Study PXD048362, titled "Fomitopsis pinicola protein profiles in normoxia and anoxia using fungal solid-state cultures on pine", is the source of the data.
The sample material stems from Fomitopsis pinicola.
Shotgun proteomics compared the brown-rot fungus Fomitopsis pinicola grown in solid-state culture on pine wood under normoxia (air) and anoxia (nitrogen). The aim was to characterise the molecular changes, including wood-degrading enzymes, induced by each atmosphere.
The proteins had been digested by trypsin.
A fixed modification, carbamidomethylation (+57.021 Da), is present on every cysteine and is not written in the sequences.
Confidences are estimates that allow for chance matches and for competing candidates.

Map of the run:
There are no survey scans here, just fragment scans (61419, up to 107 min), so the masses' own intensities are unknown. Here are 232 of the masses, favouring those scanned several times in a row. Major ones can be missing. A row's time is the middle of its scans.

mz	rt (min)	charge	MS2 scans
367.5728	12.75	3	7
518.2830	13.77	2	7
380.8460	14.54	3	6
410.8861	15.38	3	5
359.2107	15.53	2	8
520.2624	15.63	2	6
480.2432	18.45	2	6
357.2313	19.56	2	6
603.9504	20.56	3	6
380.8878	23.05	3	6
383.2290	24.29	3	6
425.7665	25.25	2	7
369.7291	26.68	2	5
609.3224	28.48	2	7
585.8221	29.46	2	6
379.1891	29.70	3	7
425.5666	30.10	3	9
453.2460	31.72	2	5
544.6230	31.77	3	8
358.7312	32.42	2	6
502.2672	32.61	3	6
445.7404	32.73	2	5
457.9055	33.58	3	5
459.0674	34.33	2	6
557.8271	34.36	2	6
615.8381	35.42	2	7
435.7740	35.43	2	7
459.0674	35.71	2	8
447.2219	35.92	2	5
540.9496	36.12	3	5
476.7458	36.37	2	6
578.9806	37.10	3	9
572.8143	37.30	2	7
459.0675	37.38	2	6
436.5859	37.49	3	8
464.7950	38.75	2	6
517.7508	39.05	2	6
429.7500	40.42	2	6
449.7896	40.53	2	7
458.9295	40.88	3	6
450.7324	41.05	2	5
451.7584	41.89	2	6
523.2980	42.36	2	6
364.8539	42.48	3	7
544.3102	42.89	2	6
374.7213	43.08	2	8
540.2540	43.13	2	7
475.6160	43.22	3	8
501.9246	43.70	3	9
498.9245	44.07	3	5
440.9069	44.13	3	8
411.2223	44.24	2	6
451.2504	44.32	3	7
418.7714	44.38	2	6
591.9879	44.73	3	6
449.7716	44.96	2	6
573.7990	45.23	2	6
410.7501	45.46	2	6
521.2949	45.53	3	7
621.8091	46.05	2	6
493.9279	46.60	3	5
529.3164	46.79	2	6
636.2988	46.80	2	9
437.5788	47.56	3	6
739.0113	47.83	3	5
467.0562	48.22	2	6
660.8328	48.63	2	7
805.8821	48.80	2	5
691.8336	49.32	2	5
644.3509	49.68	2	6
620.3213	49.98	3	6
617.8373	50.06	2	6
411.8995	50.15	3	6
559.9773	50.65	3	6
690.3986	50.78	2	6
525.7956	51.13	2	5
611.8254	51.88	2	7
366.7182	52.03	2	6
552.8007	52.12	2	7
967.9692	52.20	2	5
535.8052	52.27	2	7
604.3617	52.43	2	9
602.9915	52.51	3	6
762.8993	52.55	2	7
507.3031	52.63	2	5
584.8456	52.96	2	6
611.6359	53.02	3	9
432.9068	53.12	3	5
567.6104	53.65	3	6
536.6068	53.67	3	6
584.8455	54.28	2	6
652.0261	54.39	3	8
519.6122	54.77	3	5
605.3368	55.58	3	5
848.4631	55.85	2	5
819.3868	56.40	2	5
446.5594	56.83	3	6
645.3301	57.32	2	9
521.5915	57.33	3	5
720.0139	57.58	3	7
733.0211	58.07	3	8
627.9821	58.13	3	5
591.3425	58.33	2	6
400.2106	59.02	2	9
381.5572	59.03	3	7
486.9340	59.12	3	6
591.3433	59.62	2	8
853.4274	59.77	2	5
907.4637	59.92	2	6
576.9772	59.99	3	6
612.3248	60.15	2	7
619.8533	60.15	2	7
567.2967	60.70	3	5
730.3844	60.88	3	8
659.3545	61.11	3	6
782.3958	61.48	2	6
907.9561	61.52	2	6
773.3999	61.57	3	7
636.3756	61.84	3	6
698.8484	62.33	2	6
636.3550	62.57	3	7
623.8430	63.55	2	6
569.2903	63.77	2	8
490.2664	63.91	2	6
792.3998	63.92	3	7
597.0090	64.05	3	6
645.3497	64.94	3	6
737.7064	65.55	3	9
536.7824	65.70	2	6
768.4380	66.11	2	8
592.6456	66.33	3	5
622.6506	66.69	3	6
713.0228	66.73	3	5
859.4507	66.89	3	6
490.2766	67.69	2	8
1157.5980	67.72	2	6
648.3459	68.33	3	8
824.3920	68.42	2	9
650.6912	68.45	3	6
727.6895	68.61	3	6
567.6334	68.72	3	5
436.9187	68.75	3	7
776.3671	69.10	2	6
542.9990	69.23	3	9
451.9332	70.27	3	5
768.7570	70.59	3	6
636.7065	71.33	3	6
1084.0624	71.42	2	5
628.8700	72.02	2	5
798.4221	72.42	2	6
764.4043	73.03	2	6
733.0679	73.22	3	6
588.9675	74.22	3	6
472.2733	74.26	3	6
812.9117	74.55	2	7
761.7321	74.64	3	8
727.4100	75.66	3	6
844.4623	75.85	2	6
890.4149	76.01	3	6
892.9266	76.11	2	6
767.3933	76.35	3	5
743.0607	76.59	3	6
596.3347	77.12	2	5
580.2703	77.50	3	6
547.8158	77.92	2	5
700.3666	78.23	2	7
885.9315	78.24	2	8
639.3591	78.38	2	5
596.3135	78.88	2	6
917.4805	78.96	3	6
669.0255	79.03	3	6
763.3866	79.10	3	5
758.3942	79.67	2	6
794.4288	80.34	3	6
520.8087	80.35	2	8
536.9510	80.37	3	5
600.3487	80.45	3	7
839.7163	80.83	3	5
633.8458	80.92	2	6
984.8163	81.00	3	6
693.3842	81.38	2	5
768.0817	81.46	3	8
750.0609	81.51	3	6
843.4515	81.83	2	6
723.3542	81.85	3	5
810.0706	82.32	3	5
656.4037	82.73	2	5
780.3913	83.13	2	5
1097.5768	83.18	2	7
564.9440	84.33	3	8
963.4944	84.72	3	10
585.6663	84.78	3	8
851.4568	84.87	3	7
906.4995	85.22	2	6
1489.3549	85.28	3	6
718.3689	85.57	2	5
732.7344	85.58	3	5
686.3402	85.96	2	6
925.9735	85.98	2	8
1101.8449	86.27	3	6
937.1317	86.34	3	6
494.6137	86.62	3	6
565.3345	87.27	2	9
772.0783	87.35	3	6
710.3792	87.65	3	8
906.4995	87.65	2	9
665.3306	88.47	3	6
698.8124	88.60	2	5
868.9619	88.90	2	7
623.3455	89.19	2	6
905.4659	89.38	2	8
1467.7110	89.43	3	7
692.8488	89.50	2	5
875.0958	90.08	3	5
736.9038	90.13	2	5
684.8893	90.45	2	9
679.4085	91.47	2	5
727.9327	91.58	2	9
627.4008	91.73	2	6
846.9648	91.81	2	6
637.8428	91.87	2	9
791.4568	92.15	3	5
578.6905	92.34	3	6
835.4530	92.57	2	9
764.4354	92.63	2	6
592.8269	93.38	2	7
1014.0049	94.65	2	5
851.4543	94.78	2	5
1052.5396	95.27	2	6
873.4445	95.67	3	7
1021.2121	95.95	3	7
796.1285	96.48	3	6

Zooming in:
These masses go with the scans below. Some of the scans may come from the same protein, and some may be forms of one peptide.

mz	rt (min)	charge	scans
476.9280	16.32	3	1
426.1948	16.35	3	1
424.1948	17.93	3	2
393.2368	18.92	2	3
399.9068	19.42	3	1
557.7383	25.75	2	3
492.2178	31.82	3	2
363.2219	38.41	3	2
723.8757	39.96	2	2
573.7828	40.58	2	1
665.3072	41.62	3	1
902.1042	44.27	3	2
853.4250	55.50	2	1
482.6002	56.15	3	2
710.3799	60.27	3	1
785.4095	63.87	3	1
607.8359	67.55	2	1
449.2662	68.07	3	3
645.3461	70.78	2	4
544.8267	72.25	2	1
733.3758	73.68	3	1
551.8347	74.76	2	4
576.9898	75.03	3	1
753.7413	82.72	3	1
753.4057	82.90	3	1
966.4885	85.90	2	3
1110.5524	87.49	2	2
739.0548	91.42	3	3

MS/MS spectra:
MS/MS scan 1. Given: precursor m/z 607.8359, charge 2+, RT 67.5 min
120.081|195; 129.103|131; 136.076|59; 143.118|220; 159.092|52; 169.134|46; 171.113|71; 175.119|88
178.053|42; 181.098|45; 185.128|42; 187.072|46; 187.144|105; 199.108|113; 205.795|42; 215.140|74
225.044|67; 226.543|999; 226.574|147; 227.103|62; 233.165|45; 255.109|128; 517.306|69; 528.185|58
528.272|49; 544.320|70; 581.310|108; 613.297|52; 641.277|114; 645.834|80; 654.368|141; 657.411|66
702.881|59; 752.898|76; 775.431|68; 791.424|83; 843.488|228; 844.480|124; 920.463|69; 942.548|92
Assignment: NGTVWLANALR (99%)
From: HTH La-type RNA-binding domain-containing protein (FOMPIDRAFT_1025484, S8DSP1, Fomitopsis schrenkii)
Identified fragments: 159.092 = imm. W; 175.119 = y1; 255.109 = b3-H2O; 544.320 = y5; 657.411 = y6; 843.488 = y7; 942.548 = y8

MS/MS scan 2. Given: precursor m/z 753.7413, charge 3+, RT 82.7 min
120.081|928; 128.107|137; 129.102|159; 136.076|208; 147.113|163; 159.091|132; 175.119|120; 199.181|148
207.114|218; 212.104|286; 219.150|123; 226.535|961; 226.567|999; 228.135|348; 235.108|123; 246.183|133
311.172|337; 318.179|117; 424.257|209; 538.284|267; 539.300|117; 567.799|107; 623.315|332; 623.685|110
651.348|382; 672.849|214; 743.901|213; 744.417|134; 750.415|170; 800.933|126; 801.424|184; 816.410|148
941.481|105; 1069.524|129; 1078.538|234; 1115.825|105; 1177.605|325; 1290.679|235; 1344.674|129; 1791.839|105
Assignment: FSPNVLNPVIVSCGWDKVVK as its M+1 isotope (90%)
From: Uncharacterized protein (FOMPIDRAFT_1045684, S8FV45, Fomitopsis schrenkii)
Identified fragments: 120.081 = imm. F; 129.102 = y1-H2O; 147.113 = y1; 159.091 = imm. W; 207.114 = a2; 235.108 = b2; 246.183 = y2; 311.172 = internal PNV; 424.257 = internal PNVL; 743.901 = y13 2+; 800.933 = y14 2+; 1078.538 = y9; 1177.605 = y10; 1290.679 = y11

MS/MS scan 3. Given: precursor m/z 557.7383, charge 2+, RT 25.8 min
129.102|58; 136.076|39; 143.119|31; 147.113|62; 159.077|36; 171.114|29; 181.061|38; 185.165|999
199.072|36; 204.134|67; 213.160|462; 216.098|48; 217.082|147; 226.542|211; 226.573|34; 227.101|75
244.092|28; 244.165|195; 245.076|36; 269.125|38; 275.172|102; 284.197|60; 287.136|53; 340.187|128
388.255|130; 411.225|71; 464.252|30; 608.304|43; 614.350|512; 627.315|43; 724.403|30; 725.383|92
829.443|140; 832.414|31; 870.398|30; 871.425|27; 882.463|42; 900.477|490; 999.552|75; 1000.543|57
Assignment: DEDQYGYPK (90%)
From: Uncharacterized protein (FOMPIDRAFT_1045684, S8FV45, Fomitopsis schrenkii)
Identified fragments: 129.102 = y1-H2O; 136.076 = imm. Y; 147.113 = y1; 217.082 = a2; 244.165 = y2; 245.076 = b2; 464.252 = y4; 627.315 = y5; 870.398 = y7

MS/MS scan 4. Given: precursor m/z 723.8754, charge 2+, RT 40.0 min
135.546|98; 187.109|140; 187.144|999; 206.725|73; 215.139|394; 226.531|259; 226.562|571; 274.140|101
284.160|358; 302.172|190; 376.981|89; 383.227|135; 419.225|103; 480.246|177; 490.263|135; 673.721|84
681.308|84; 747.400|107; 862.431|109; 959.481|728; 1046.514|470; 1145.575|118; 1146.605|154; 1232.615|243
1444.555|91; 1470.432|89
Assignment: TISVSPDGSLAASGGK (99%)
From: Uncharacterized protein (FOMPIDRAFT_1045684, S8FV45, Fomitopsis schrenkii)
Identified fragments: 187.109 = y2-NH3; 187.144 = a2; 215.139 = b2; 274.140 = internal SVS; 284.160 = b3-H2O; 302.172 = b3; 383.227 = b4-H2O; 419.225 = y5; 480.246 = y11 2+; 490.263 = y6; 747.400 = y9; 862.431 = y10; 959.481 = y11; 1046.514 = y12; 1145.575 = y13; 1232.615 = y14

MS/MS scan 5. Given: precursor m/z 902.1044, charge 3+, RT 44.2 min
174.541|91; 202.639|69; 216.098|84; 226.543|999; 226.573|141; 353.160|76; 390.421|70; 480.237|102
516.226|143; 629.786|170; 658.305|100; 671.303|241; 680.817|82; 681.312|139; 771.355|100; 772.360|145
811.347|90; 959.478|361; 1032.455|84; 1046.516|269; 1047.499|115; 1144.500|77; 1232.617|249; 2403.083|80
Relative to scan 4, the neutral mass is about 1257.56 Da heavier. Recurring here: that scan's y11, y11 2+, y12 and y14.
Assignment: TNHYGHTGYINTISVSPDGSLAASGGK (90%)
From: Uncharacterized protein (FOMPIDRAFT_1045684, S8FV45, Fomitopsis schrenkii)
Identified fragments: 216.098 = b2; 353.160 = b3; 480.237 = y11 2+; 516.226 = b4; 629.786 = b11 2+; 671.303 = b12-H2O 2+; 771.355 = b14-H2O 2+; 811.347 = b7; 959.478 = y11; 1046.516 = y12; 1144.500 = b10; 1232.617 = y14

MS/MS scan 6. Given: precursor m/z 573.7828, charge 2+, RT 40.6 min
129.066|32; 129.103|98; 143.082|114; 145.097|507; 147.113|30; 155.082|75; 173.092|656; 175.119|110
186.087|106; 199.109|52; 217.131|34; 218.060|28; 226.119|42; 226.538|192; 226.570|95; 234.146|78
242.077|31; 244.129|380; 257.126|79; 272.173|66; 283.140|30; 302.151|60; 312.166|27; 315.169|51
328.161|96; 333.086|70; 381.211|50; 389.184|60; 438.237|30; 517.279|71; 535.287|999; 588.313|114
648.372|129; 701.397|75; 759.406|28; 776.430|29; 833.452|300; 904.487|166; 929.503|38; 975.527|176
Assignment: GCDLLSATPGR (90%)
From: RNA helicase (FOMPIDRAFT_1023527, S8ECM0, Fomitopsis schrenkii)
Identified fragments: 175.119 = y1; 218.060 = b2; 312.166 = y3-NH3; 333.086 = b3; 588.313 = y6; 701.397 = y7; 929.503 = y9
Probable second peptide in the scan: TAAAGQIPGFSK, 2+, precursor 574.31. Ions: 147.113 = y1; 173.092 = b2; 234.146 = y2; 244.129 = b3; 315.169 = b4; 381.211 = y3; 438.237 = y4; 535.287 = y5; 648.372 = y6; 776.430 = y7; 833.452 = y8; 904.487 = y9; 975.527 = y10

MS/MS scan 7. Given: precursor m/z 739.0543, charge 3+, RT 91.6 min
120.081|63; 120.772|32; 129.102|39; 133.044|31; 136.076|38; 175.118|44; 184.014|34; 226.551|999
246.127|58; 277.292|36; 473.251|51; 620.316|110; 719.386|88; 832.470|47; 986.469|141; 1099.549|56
Assignment: HLYSLEAGDIVNALVFSPNR (90%)
From: Uncharacterized protein (FOMPIDRAFT_1045684, S8FV45, Fomitopsis schrenkii)
Identified fragments: 120.081 = imm. F; 136.076 = imm. Y; 175.118 = y1; 473.251 = y4; 620.316 = y5; 719.386 = y6; 832.470 = y7; 986.469 = b9; 1099.549 = b10

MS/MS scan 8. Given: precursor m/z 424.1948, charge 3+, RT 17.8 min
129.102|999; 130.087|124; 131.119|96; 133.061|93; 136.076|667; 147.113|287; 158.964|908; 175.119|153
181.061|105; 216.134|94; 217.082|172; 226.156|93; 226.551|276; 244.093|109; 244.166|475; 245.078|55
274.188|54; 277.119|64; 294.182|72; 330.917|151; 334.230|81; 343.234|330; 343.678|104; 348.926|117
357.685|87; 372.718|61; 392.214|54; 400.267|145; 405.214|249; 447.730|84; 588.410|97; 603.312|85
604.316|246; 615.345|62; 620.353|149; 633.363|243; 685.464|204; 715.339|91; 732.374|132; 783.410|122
Compared with scan 3, this peptide measures about 156.10 Da heavier. Recurring here: that scan's b2. Shifted by that mass: scan 3's y2 to 400.267 (y3 here), y4 to 620.353 (y5 here), y5 to 783.410 (y6 here).
Assignment: DEDQYGYPKR (99%)
From: Uncharacterized protein (FOMPIDRAFT_1045684, S8FV45, Fomitopsis schrenkii)
Identified fragments: 136.076 = imm. Y; 175.119 = y1; 217.082 = a2; 245.078 = b2; 392.214 = y6 2+; 400.267 = y3; 447.730 = y7-NH3 2+; 620.353 = y5; 783.410 = y6

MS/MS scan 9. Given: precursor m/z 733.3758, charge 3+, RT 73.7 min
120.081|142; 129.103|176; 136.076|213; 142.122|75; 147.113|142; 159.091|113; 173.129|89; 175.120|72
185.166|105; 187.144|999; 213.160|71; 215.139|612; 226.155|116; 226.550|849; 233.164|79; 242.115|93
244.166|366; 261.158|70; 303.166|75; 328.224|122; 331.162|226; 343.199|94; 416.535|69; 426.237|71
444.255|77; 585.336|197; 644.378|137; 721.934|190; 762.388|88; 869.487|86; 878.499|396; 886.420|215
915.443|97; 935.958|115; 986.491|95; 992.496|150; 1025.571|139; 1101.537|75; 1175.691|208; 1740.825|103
Assignment: TIIVWTLTRDEDQYGYPK (90%)
From: Uncharacterized protein (FOMPIDRAFT_1045684, S8FV45, Fomitopsis schrenkii)
Identified fragments: 129.103 = y1-H2O; 136.076 = imm. Y; 147.113 = y1; 159.091 = imm. W; 185.166 = internal IV-CO; 187.144 = a2; 213.160 = internal IV; 215.139 = b2; 226.155 = y2-H2O; 244.166 = y2; 328.224 = b3; 886.420 = y14 2+; 935.958 = y15 2+; 992.496 = y16 2+

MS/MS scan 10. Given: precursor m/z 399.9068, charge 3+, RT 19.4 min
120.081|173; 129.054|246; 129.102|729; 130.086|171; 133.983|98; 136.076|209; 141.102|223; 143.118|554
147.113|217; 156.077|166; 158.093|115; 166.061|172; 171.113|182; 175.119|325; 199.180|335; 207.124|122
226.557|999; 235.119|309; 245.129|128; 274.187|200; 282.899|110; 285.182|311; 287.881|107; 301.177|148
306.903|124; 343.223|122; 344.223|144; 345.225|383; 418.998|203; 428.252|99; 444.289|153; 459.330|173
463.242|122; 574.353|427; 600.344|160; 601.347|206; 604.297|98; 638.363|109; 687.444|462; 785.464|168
Assignment: GINKGVNAVAVR (99%)
From: Mitochondrial carrier (FOMPIDRAFT_1022082, S8EKP4, Fomitopsis schrenkii)
Identified fragments: 143.118 = a2; 158.093 = y1-NH3; 171.113 = b2; 175.119 = y1; 274.187 = y2; 345.225 = y3; 444.289 = y4; 785.464 = y8

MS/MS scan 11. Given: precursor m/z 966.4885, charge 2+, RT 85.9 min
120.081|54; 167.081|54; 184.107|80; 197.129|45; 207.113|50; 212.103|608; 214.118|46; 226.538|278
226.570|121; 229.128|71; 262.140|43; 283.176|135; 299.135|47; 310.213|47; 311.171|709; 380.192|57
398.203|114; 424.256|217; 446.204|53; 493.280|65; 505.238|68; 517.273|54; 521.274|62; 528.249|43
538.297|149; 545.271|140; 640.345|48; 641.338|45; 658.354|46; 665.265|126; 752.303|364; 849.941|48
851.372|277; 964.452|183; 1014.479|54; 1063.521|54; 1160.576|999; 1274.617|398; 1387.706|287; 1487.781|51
Assignment: FSPNVLNPVIVSCGWDK (99%)
From: Uncharacterized protein (FOMPIDRAFT_1045684, S8FV45, Fomitopsis schrenkii)
Identified fragments: 120.081 = imm. F; 184.107 = internal PN-CO; 197.129 = internal PV; 207.113 = a2; 212.103 = internal PN; 214.118 = internal NV; 262.140 = y2; 299.135 = internal SPN; 310.213 = internal PVI; 311.171 = internal PNV; 398.203 = internal SPNV; 424.256 = internal PNVL; 446.204 = b4; 505.238 = y4; 517.273 = a5; 528.249 = b5-NH3; 538.297 = internal PNVLN; 545.271 = b5; 640.345 = b6-H2O; 658.354 = b6; 665.265 = y5; 752.303 = y6; 851.372 = y7; 964.452 = y8; 1063.521 = y9; 1160.576 = y10; 1274.617 = y11; 1387.706 = y12

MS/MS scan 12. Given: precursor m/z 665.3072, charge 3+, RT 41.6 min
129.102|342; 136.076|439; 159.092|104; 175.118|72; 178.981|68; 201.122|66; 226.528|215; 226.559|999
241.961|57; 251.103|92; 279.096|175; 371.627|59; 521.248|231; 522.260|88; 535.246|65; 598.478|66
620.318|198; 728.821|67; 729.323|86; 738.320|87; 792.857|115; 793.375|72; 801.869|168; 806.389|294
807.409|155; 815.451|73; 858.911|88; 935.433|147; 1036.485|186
Assignment: YDIKEDGHTEWVSCVR (99%)
From: Uncharacterized protein (FOMPIDRAFT_1045684, S8FV45, Fomitopsis schrenkii)
Identified fragments: 136.076 = imm. Y; 159.092 = imm. W; 175.118 = y1; 251.103 = a2; 279.096 = b2; 521.248 = y4; 620.318 = y5; 728.821 = b12-NH3 2+; 729.323 = b12-NH3 2+ M+1; 792.857 = y13-H2O 2+; 801.869 = y13 2+; 806.389 = y6; 935.433 = y7; 1036.485 = y8

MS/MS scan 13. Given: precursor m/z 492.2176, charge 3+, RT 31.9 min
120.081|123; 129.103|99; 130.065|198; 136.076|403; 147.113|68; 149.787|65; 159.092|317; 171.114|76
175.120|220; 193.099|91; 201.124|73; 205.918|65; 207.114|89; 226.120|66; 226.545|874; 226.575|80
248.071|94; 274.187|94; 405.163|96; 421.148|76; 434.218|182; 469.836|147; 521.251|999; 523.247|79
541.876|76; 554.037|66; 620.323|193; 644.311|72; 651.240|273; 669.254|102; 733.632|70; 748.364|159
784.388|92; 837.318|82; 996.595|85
Against scan 12, the neutral mass is about 519.27 Da lighter. The peaks in common include scan 12's y1, y4 and y5.
Assignment: EDGHTEWVSCVR (99%)
From: Uncharacterized protein (FOMPIDRAFT_1045684, S8FV45, Fomitopsis schrenkii)
Identified fragments: 159.092 = imm. W; 175.120 = y1; 248.071 = internal SC; 274.187 = y2; 421.148 = b4-H2O; 434.218 = y3; 521.251 = y4; 620.323 = y5; 651.240 = b6-H2O; 669.254 = b6; 837.318 = b7-H2O

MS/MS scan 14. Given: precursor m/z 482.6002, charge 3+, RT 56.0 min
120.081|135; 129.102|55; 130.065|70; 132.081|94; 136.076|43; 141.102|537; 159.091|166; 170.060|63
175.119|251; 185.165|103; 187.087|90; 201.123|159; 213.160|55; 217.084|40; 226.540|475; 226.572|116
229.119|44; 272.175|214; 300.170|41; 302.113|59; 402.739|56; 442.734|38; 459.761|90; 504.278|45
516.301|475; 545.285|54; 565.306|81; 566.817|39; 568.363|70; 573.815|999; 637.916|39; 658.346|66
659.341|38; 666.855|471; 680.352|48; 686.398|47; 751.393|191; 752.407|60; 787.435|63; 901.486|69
Assignment: LWDLNTGLTTRR (99%)
From: Uncharacterized protein (FOMPIDRAFT_1045684, S8FV45, Fomitopsis schrenkii)
Identified fragments: 159.091 = imm. W; 175.119 = y1; 201.123 = internal DL-CO; 229.119 = internal DL; 272.175 = a2; 300.170 = b2; 302.113 = internal WD; 402.739 = y7 2+; 459.761 = y8 2+; 516.301 = y9 2+; 565.306 = y10-NH3 2+; 573.815 = y10 2+; 658.346 = y11-NH3 2+; 666.855 = y11 2+; 686.398 = y6-NH3; 787.435 = y7-NH3; 901.486 = y8-NH3

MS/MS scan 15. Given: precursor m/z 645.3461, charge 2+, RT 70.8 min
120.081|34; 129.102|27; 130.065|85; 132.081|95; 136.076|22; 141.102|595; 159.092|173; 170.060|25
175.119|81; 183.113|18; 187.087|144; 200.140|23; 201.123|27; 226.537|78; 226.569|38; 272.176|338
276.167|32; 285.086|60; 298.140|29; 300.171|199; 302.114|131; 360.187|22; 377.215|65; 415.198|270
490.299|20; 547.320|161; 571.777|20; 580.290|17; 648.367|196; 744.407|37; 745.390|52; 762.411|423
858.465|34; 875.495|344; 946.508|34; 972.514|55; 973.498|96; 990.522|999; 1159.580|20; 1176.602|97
Assignment: LWDLNTGLTTR (99%)
From: Uncharacterized protein (FOMPIDRAFT_1045684, S8FV45, Fomitopsis schrenkii)
Identified fragments: 159.092 = imm. W; 175.119 = y1; 272.176 = a2; 276.167 = y2; 300.171 = b2; 302.114 = internal WD; 360.187 = y3-NH3; 377.215 = y3; 415.198 = b3; 490.299 = y4; 547.320 = y5; 580.290 = y10-NH3 2+; 648.367 = y6; 744.407 = y7-H2O; 745.390 = y7-NH3; 762.411 = y7; 858.465 = y8-NH3; 875.495 = y8; 972.514 = y9-H2O; 973.498 = y9-NH3; 990.522 = y9; 1159.580 = y10-NH3; 1176.602 = y10

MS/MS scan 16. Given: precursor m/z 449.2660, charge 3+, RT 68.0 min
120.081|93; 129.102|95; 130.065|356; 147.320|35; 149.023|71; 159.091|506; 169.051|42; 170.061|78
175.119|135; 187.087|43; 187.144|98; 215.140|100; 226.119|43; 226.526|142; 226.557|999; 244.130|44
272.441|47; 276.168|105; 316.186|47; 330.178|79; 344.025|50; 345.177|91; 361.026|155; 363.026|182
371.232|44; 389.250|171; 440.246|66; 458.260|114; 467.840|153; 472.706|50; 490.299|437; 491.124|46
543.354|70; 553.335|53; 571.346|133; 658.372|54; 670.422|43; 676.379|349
Assignment: DKTIIVWTLTR (99%)
From: Uncharacterized protein (FOMPIDRAFT_1045684, S8FV45, Fomitopsis schrenkii)
Identified fragments: 159.091 = imm. W; 175.119 = y1; 187.144 = internal TI-CO; 215.140 = internal TI; 226.119 = b2-H2O; 244.130 = b2; 276.168 = y2; 316.186 = internal TLT; 330.178 = y5-NH3 2+; 345.177 = b3; 389.250 = y3; 440.246 = b4-H2O; 458.260 = b4; 490.299 = y4; 543.354 = a5; 553.335 = b5-H2O; 571.346 = b5; 658.372 = y5-H2O; 670.422 = b6; 676.379 = y5

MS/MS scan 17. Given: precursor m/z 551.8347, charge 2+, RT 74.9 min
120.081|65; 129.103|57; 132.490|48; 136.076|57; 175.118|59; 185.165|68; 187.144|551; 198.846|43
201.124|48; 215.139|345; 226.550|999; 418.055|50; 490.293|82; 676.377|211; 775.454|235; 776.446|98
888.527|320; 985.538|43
Compared with scan 16, the neutral mass is about 243.12 Da lighter. Shared peaks include that scan's y1, y4 and y5. Moved by the same mass: scan 16's b4 to 215.139 (b2 here).
Assignment: TIIVWTLTR (99%)
From: Uncharacterized protein (FOMPIDRAFT_1045684, S8FV45, Fomitopsis schrenkii)
Identified fragments: 175.118 = y1; 187.144 = a2; 215.139 = b2; 490.293 = y4; 676.377 = y5; 775.454 = y6; 888.527 = y7

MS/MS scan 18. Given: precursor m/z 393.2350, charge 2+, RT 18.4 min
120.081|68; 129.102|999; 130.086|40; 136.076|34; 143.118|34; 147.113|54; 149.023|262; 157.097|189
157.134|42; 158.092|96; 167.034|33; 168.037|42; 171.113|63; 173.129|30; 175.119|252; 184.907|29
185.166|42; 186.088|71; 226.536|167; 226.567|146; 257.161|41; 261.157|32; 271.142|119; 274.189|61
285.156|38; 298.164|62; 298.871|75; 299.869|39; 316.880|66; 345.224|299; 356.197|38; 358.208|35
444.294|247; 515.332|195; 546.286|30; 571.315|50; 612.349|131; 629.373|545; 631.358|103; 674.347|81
Relative to scan 10, this peptide measures about 412.24 Da lighter. The peaks in common include that scan's y1, y2, y3 and y4.
Assignment: GVNAVAVR (99%)
From: Mitochondrial carrier (FOMPIDRAFT_1022082, S8EKP4, Fomitopsis schrenkii)
Identified fragments: 129.102 = a2; 143.118 = internal AV-CO; 157.097 = b2; 158.092 = y1-NH3; 171.113 = internal AV; 175.119 = y1; 186.088 = internal NA; 257.161 = y2-NH3; 271.142 = b3; 274.189 = y2; 285.156 = internal VNA; 345.224 = y3; 444.294 = y4; 515.332 = y5; 612.349 = y6-NH3; 629.373 = y6

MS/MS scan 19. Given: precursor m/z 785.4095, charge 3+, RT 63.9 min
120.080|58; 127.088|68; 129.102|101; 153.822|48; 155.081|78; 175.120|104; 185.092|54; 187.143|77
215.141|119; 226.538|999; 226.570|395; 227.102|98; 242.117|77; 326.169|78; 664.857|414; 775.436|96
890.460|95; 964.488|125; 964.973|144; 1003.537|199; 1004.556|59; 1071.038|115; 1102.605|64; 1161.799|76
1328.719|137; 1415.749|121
Assignment: TIIVWTLTRDEDQYGYPKR (60%)
From: Uncharacterized protein (FOMPIDRAFT_1045684, S8FV45, Fomitopsis schrenkii), if the peptide is right
Identified fragments: 175.120 = y1; 187.143 = a2; 215.141 = b2; 664.857 = b11 2+; 964.488 = y15 2+; 1328.719 = b11

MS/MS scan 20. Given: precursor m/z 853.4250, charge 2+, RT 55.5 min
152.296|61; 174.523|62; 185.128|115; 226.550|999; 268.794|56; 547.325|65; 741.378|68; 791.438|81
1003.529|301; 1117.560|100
Assignment: IATSSENPDMILTASR (90%)
From: Uncharacterized protein (FOMPIDRAFT_1045684, S8FV45, Fomitopsis schrenkii)
Identified fragments: 185.128 = b2; 547.325 = y5; 791.438 = y7; 1003.529 = y9; 1117.560 = y10

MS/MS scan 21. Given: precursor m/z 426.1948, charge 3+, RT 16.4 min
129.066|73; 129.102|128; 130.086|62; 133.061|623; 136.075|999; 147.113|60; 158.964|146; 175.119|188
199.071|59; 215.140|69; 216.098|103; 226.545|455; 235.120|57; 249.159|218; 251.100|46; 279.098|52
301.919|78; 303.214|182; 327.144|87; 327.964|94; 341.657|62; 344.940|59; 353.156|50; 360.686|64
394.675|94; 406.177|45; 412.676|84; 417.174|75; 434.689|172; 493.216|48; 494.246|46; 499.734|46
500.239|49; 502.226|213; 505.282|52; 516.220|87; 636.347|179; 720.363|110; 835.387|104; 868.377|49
Compared with scan 5, the neutral mass is about 1427.73 Da lighter. Shared peaks include that scan's b2, b3 and b4.
Assignment: TNHYGHTGYIN (99%)
From: Uncharacterized protein (FOMPIDRAFT_1045684, S8FV45, Fomitopsis schrenkii)
Identified fragments: 133.061 = y1; 136.075 = imm. Y; 199.071 = b2-NH3; 216.098 = b2; 353.156 = b3; 406.177 = b7 2+; 434.689 = b8 2+; 516.220 = b4; 868.377 = b8

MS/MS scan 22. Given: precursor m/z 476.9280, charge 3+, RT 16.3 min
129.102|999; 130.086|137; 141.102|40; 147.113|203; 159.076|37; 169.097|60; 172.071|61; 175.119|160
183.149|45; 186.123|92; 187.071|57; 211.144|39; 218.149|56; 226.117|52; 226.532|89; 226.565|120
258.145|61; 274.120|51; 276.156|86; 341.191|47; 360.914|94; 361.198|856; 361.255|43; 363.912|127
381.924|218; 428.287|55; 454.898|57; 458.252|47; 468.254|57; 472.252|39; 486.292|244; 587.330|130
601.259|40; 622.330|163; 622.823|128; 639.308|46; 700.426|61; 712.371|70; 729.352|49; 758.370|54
Assignment: GKGENDKLTPLEK (99%)
From: Mitochondrial carrier (FOMPIDRAFT_1022082, S8EKP4, Fomitopsis schrenkii)
Identified fragments: 129.102 = y1-H2O; 130.086 = y1-NH3; 147.113 = y1; 169.097 = b2-NH3; 186.123 = b2; 226.117 = b3-NH3; 258.145 = y2-H2O; 276.156 = y2; 472.252 = b9 2+; 486.292 = y4; 587.330 = y5; 601.259 = b6; 622.330 = y11 2+; 700.426 = y6; 729.352 = b7

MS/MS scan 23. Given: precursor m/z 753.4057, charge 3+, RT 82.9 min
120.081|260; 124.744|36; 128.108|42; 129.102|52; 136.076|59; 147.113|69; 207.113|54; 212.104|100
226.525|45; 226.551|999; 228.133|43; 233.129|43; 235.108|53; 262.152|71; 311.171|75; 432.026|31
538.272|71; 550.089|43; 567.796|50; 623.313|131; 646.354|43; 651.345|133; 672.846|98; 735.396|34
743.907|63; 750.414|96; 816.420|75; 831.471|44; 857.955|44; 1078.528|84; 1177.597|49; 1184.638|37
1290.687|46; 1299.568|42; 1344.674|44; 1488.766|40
Against scan 11, the neutral mass is about 326.23 Da heavier. Moved by the same mass: that scan's y4 to 831.471 (y7 here), y6 to 1078.528 (y9 here), y7 to 1177.597 (y10 here), y8 to 1290.687 (y11 here).
Assignment: FSPNVLNPVIVSCGWDKVVK (90%)
From: Uncharacterized protein (FOMPIDRAFT_1045684, S8FV45, Fomitopsis schrenkii)
Identified fragments: 120.081 = imm. F; 129.102 = y1-H2O; 147.113 = y1; 207.113 = a2; 235.108 = b2; 311.171 = internal PNV; 735.396 = y13-NH3 2+; 743.907 = y13 2+; 831.471 = y7; 1078.528 = y9; 1177.597 = y10; 1290.687 = y11

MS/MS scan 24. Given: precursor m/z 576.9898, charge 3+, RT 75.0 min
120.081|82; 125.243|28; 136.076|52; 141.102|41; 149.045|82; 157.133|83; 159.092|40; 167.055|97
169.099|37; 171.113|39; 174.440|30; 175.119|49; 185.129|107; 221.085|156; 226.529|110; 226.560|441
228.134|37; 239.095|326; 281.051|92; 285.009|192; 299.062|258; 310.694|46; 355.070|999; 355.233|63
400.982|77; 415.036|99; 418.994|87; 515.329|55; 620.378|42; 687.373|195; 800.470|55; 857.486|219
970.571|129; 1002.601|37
Assignment: none found

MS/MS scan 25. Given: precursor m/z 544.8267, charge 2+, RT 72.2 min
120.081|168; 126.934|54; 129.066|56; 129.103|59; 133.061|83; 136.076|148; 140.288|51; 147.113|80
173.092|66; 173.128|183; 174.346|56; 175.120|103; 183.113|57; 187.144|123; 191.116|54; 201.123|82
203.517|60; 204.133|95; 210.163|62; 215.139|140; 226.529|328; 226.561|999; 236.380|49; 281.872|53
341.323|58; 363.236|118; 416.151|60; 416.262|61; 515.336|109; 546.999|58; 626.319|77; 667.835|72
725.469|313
Assignment: YSIPIVALGR (90%)
From: RNA helicase (FOMPIDRAFT_1023527, S8ECM0, Fomitopsis schrenkii)
Identified fragments: 136.076 = imm. Y; 175.120 = y1; 363.236 = y7 2+; 416.262 = y4; 515.336 = y5; 725.469 = y7

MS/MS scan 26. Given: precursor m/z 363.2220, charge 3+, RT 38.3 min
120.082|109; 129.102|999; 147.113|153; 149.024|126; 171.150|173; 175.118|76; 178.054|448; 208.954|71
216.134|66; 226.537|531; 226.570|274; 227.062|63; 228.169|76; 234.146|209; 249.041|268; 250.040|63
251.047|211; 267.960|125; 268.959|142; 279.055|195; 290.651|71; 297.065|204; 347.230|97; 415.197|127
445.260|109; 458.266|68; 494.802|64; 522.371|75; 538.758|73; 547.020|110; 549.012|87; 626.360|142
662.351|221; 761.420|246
Assignment: VVKVWELSK (99%)
From: Uncharacterized protein (FOMPIDRAFT_1045684, S8FV45, Fomitopsis schrenkii)
Identified fragments: 129.102 = y1-H2O; 147.113 = y1; 171.150 = a2; 216.134 = y2-H2O; 234.146 = y2; 347.230 = y3; 415.197 = internal VWE; 445.260 = y7 2+; 458.266 = y4-H2O; 494.802 = y8 2+; 662.351 = y5; 761.420 = y6

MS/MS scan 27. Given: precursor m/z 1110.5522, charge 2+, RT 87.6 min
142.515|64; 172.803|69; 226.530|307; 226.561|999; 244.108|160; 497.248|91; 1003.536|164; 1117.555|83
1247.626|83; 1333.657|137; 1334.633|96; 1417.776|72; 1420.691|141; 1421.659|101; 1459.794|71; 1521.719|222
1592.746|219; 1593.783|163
Assignment: GWVTAIATSSENPDMILTASR (90%)
From: Uncharacterized protein (FOMPIDRAFT_1045684, S8FV45, Fomitopsis schrenkii)
Identified fragments: 244.108 = b2; 497.248 = b5-H2O; 1003.536 = y9; 1117.555 = y10; 1333.657 = y12; 1420.691 = y13; 1521.719 = y14; 1592.746 = y15

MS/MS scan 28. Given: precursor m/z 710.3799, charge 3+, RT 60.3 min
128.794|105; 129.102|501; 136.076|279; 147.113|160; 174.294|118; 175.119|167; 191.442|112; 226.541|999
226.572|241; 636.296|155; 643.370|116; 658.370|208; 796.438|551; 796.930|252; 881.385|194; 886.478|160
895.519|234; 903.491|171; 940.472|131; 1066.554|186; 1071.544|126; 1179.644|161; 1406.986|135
Assignment: SWVRPAVVYGGADINQQLR (90%)
From: RNA helicase (FOMPIDRAFT_1023527, S8ECM0, Fomitopsis schrenkii)
Identified fragments: 136.076 = imm. Y; 175.119 = y1; 658.370 = y5; 796.438 = b7; 886.478 = y7; 895.519 = b8; 940.472 = y8-NH3; 1071.544 = y10

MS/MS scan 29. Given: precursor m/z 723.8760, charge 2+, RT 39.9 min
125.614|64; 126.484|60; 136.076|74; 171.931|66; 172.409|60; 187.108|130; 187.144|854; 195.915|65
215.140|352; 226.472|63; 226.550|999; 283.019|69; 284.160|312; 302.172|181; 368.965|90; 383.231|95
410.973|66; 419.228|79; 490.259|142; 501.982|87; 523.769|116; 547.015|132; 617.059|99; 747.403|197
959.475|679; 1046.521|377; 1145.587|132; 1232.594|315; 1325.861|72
The same precursor as scan 4 and at about the same time. Recurring here: scan 4's b3, y5, y6, y9, y11, y12, y13 and y14.
Assignment: TISVSPDGSLAASGGK (90%)
From: Uncharacterized protein (FOMPIDRAFT_1045684, S8FV45, Fomitopsis schrenkii)
Identified fragments: 187.108 = y2-NH3; 187.144 = a2; 215.140 = b2; 284.160 = b3-H2O; 302.172 = b3; 383.231 = b4-H2O; 419.228 = y5; 490.259 = y6; 523.769 = y12 2+; 747.403 = y9; 959.475 = y11; 1046.521 = y12; 1145.587 = y13; 1232.594 = y14

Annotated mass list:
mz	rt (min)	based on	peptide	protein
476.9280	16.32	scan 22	GKGENDKLTPLEK	Mitochondrial carrier (S8EKP4)
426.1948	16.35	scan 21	TNHYGHTGYIN	Uncharacterized protein (S8FV45)
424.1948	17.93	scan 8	DEDQYGYPKR	Uncharacterized protein (S8FV45)
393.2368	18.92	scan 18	GVNAVAVR	Mitochondrial carrier (S8EKP4)
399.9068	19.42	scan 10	GINKGVNAVAVR	Mitochondrial carrier (S8EKP4)
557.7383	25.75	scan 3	DEDQYGYPK	Uncharacterized protein (S8FV45)
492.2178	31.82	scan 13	EDGHTEWVSCVR	Uncharacterized protein (S8FV45)
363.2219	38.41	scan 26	VVKVWELSK	Uncharacterized protein (S8FV45)
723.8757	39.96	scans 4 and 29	TISVSPDGSLAASGGK	Uncharacterized protein (S8FV45)
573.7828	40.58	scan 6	GCDLLSATPGR	RNA helicase (S8ECM0)
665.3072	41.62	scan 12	YDIKEDGHTEWVSCVR	Uncharacterized protein (S8FV45)
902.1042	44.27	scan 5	TNHYGHTGYINTISVSPDGSLAASGGK	Uncharacterized protein (S8FV45)
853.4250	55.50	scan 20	IATSSENPDMILTASR	Uncharacterized protein (S8FV45)
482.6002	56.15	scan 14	LWDLNTGLTTRR	Uncharacterized protein (S8FV45)
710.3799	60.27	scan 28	SWVRPAVVYGGADINQQLR	RNA helicase (S8ECM0)
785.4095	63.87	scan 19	TIIVWTLTRDEDQYGYPKR (uncertain)	Uncharacterized protein (S8FV45), if the peptide is right
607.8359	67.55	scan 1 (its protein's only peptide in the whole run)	NGTVWLANALR	HTH La-type RNA-binding domain-containing protein (S8DSP1) (rests on one peptide)
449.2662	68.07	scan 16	DKTIIVWTLTR	Uncharacterized protein (S8FV45)
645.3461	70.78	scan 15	LWDLNTGLTTR	Uncharacterized protein (S8FV45)
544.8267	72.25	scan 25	YSIPIVALGR	RNA helicase (S8ECM0)
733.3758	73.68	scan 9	TIIVWTLTRDEDQYGYPK	Uncharacterized protein (S8FV45)
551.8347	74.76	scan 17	TIIVWTLTR	Uncharacterized protein (S8FV45)
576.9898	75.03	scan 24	unlabelled	-
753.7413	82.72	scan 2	FSPNVLNPVIVSCGWDKVVK as its M+1 isotope	Uncharacterized protein (S8FV45)
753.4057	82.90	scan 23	FSPNVLNPVIVSCGWDKVVK	Uncharacterized protein (S8FV45)
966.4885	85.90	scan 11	FSPNVLNPVIVSCGWDK	Uncharacterized protein (S8FV45)
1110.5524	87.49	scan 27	GWVTAIATSSENPDMILTASR	Uncharacterized protein (S8FV45)
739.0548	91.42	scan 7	HLYSLEAGDIVNALVFSPNR	Uncharacterized protein (S8FV45)

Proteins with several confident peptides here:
- Scans 2, 3, 4, 5, 7, 8, 9, 11, 12, 13, 14, 15, 16, 17, 20, 21, 23, 26, 27 and 29: 18 peptides of Uncharacterized protein (FOMPIDRAFT_1045684, S8FV45, Fomitopsis schrenkii). These scans cover residues 15-56, 88-99, 139-180, 185-211 and 225-244 of its 312 residues. Scan 19 may belong here too.
- Scans 6, 25 and 28: 3 peptides of RNA helicase (FOMPIDRAFT_1023527, S8ECM0, Fomitopsis schrenkii). These scans cover residues 198-207, 282-300 and 305-315 of its 640 residues.
- Scans 10, 18 and 22: 3 peptides of Mitochondrial carrier (FOMPIDRAFT_1022082, S8EKP4, Fomitopsis schrenkii). These scans cover residues 163-174 and 198-210 of its 302 residues.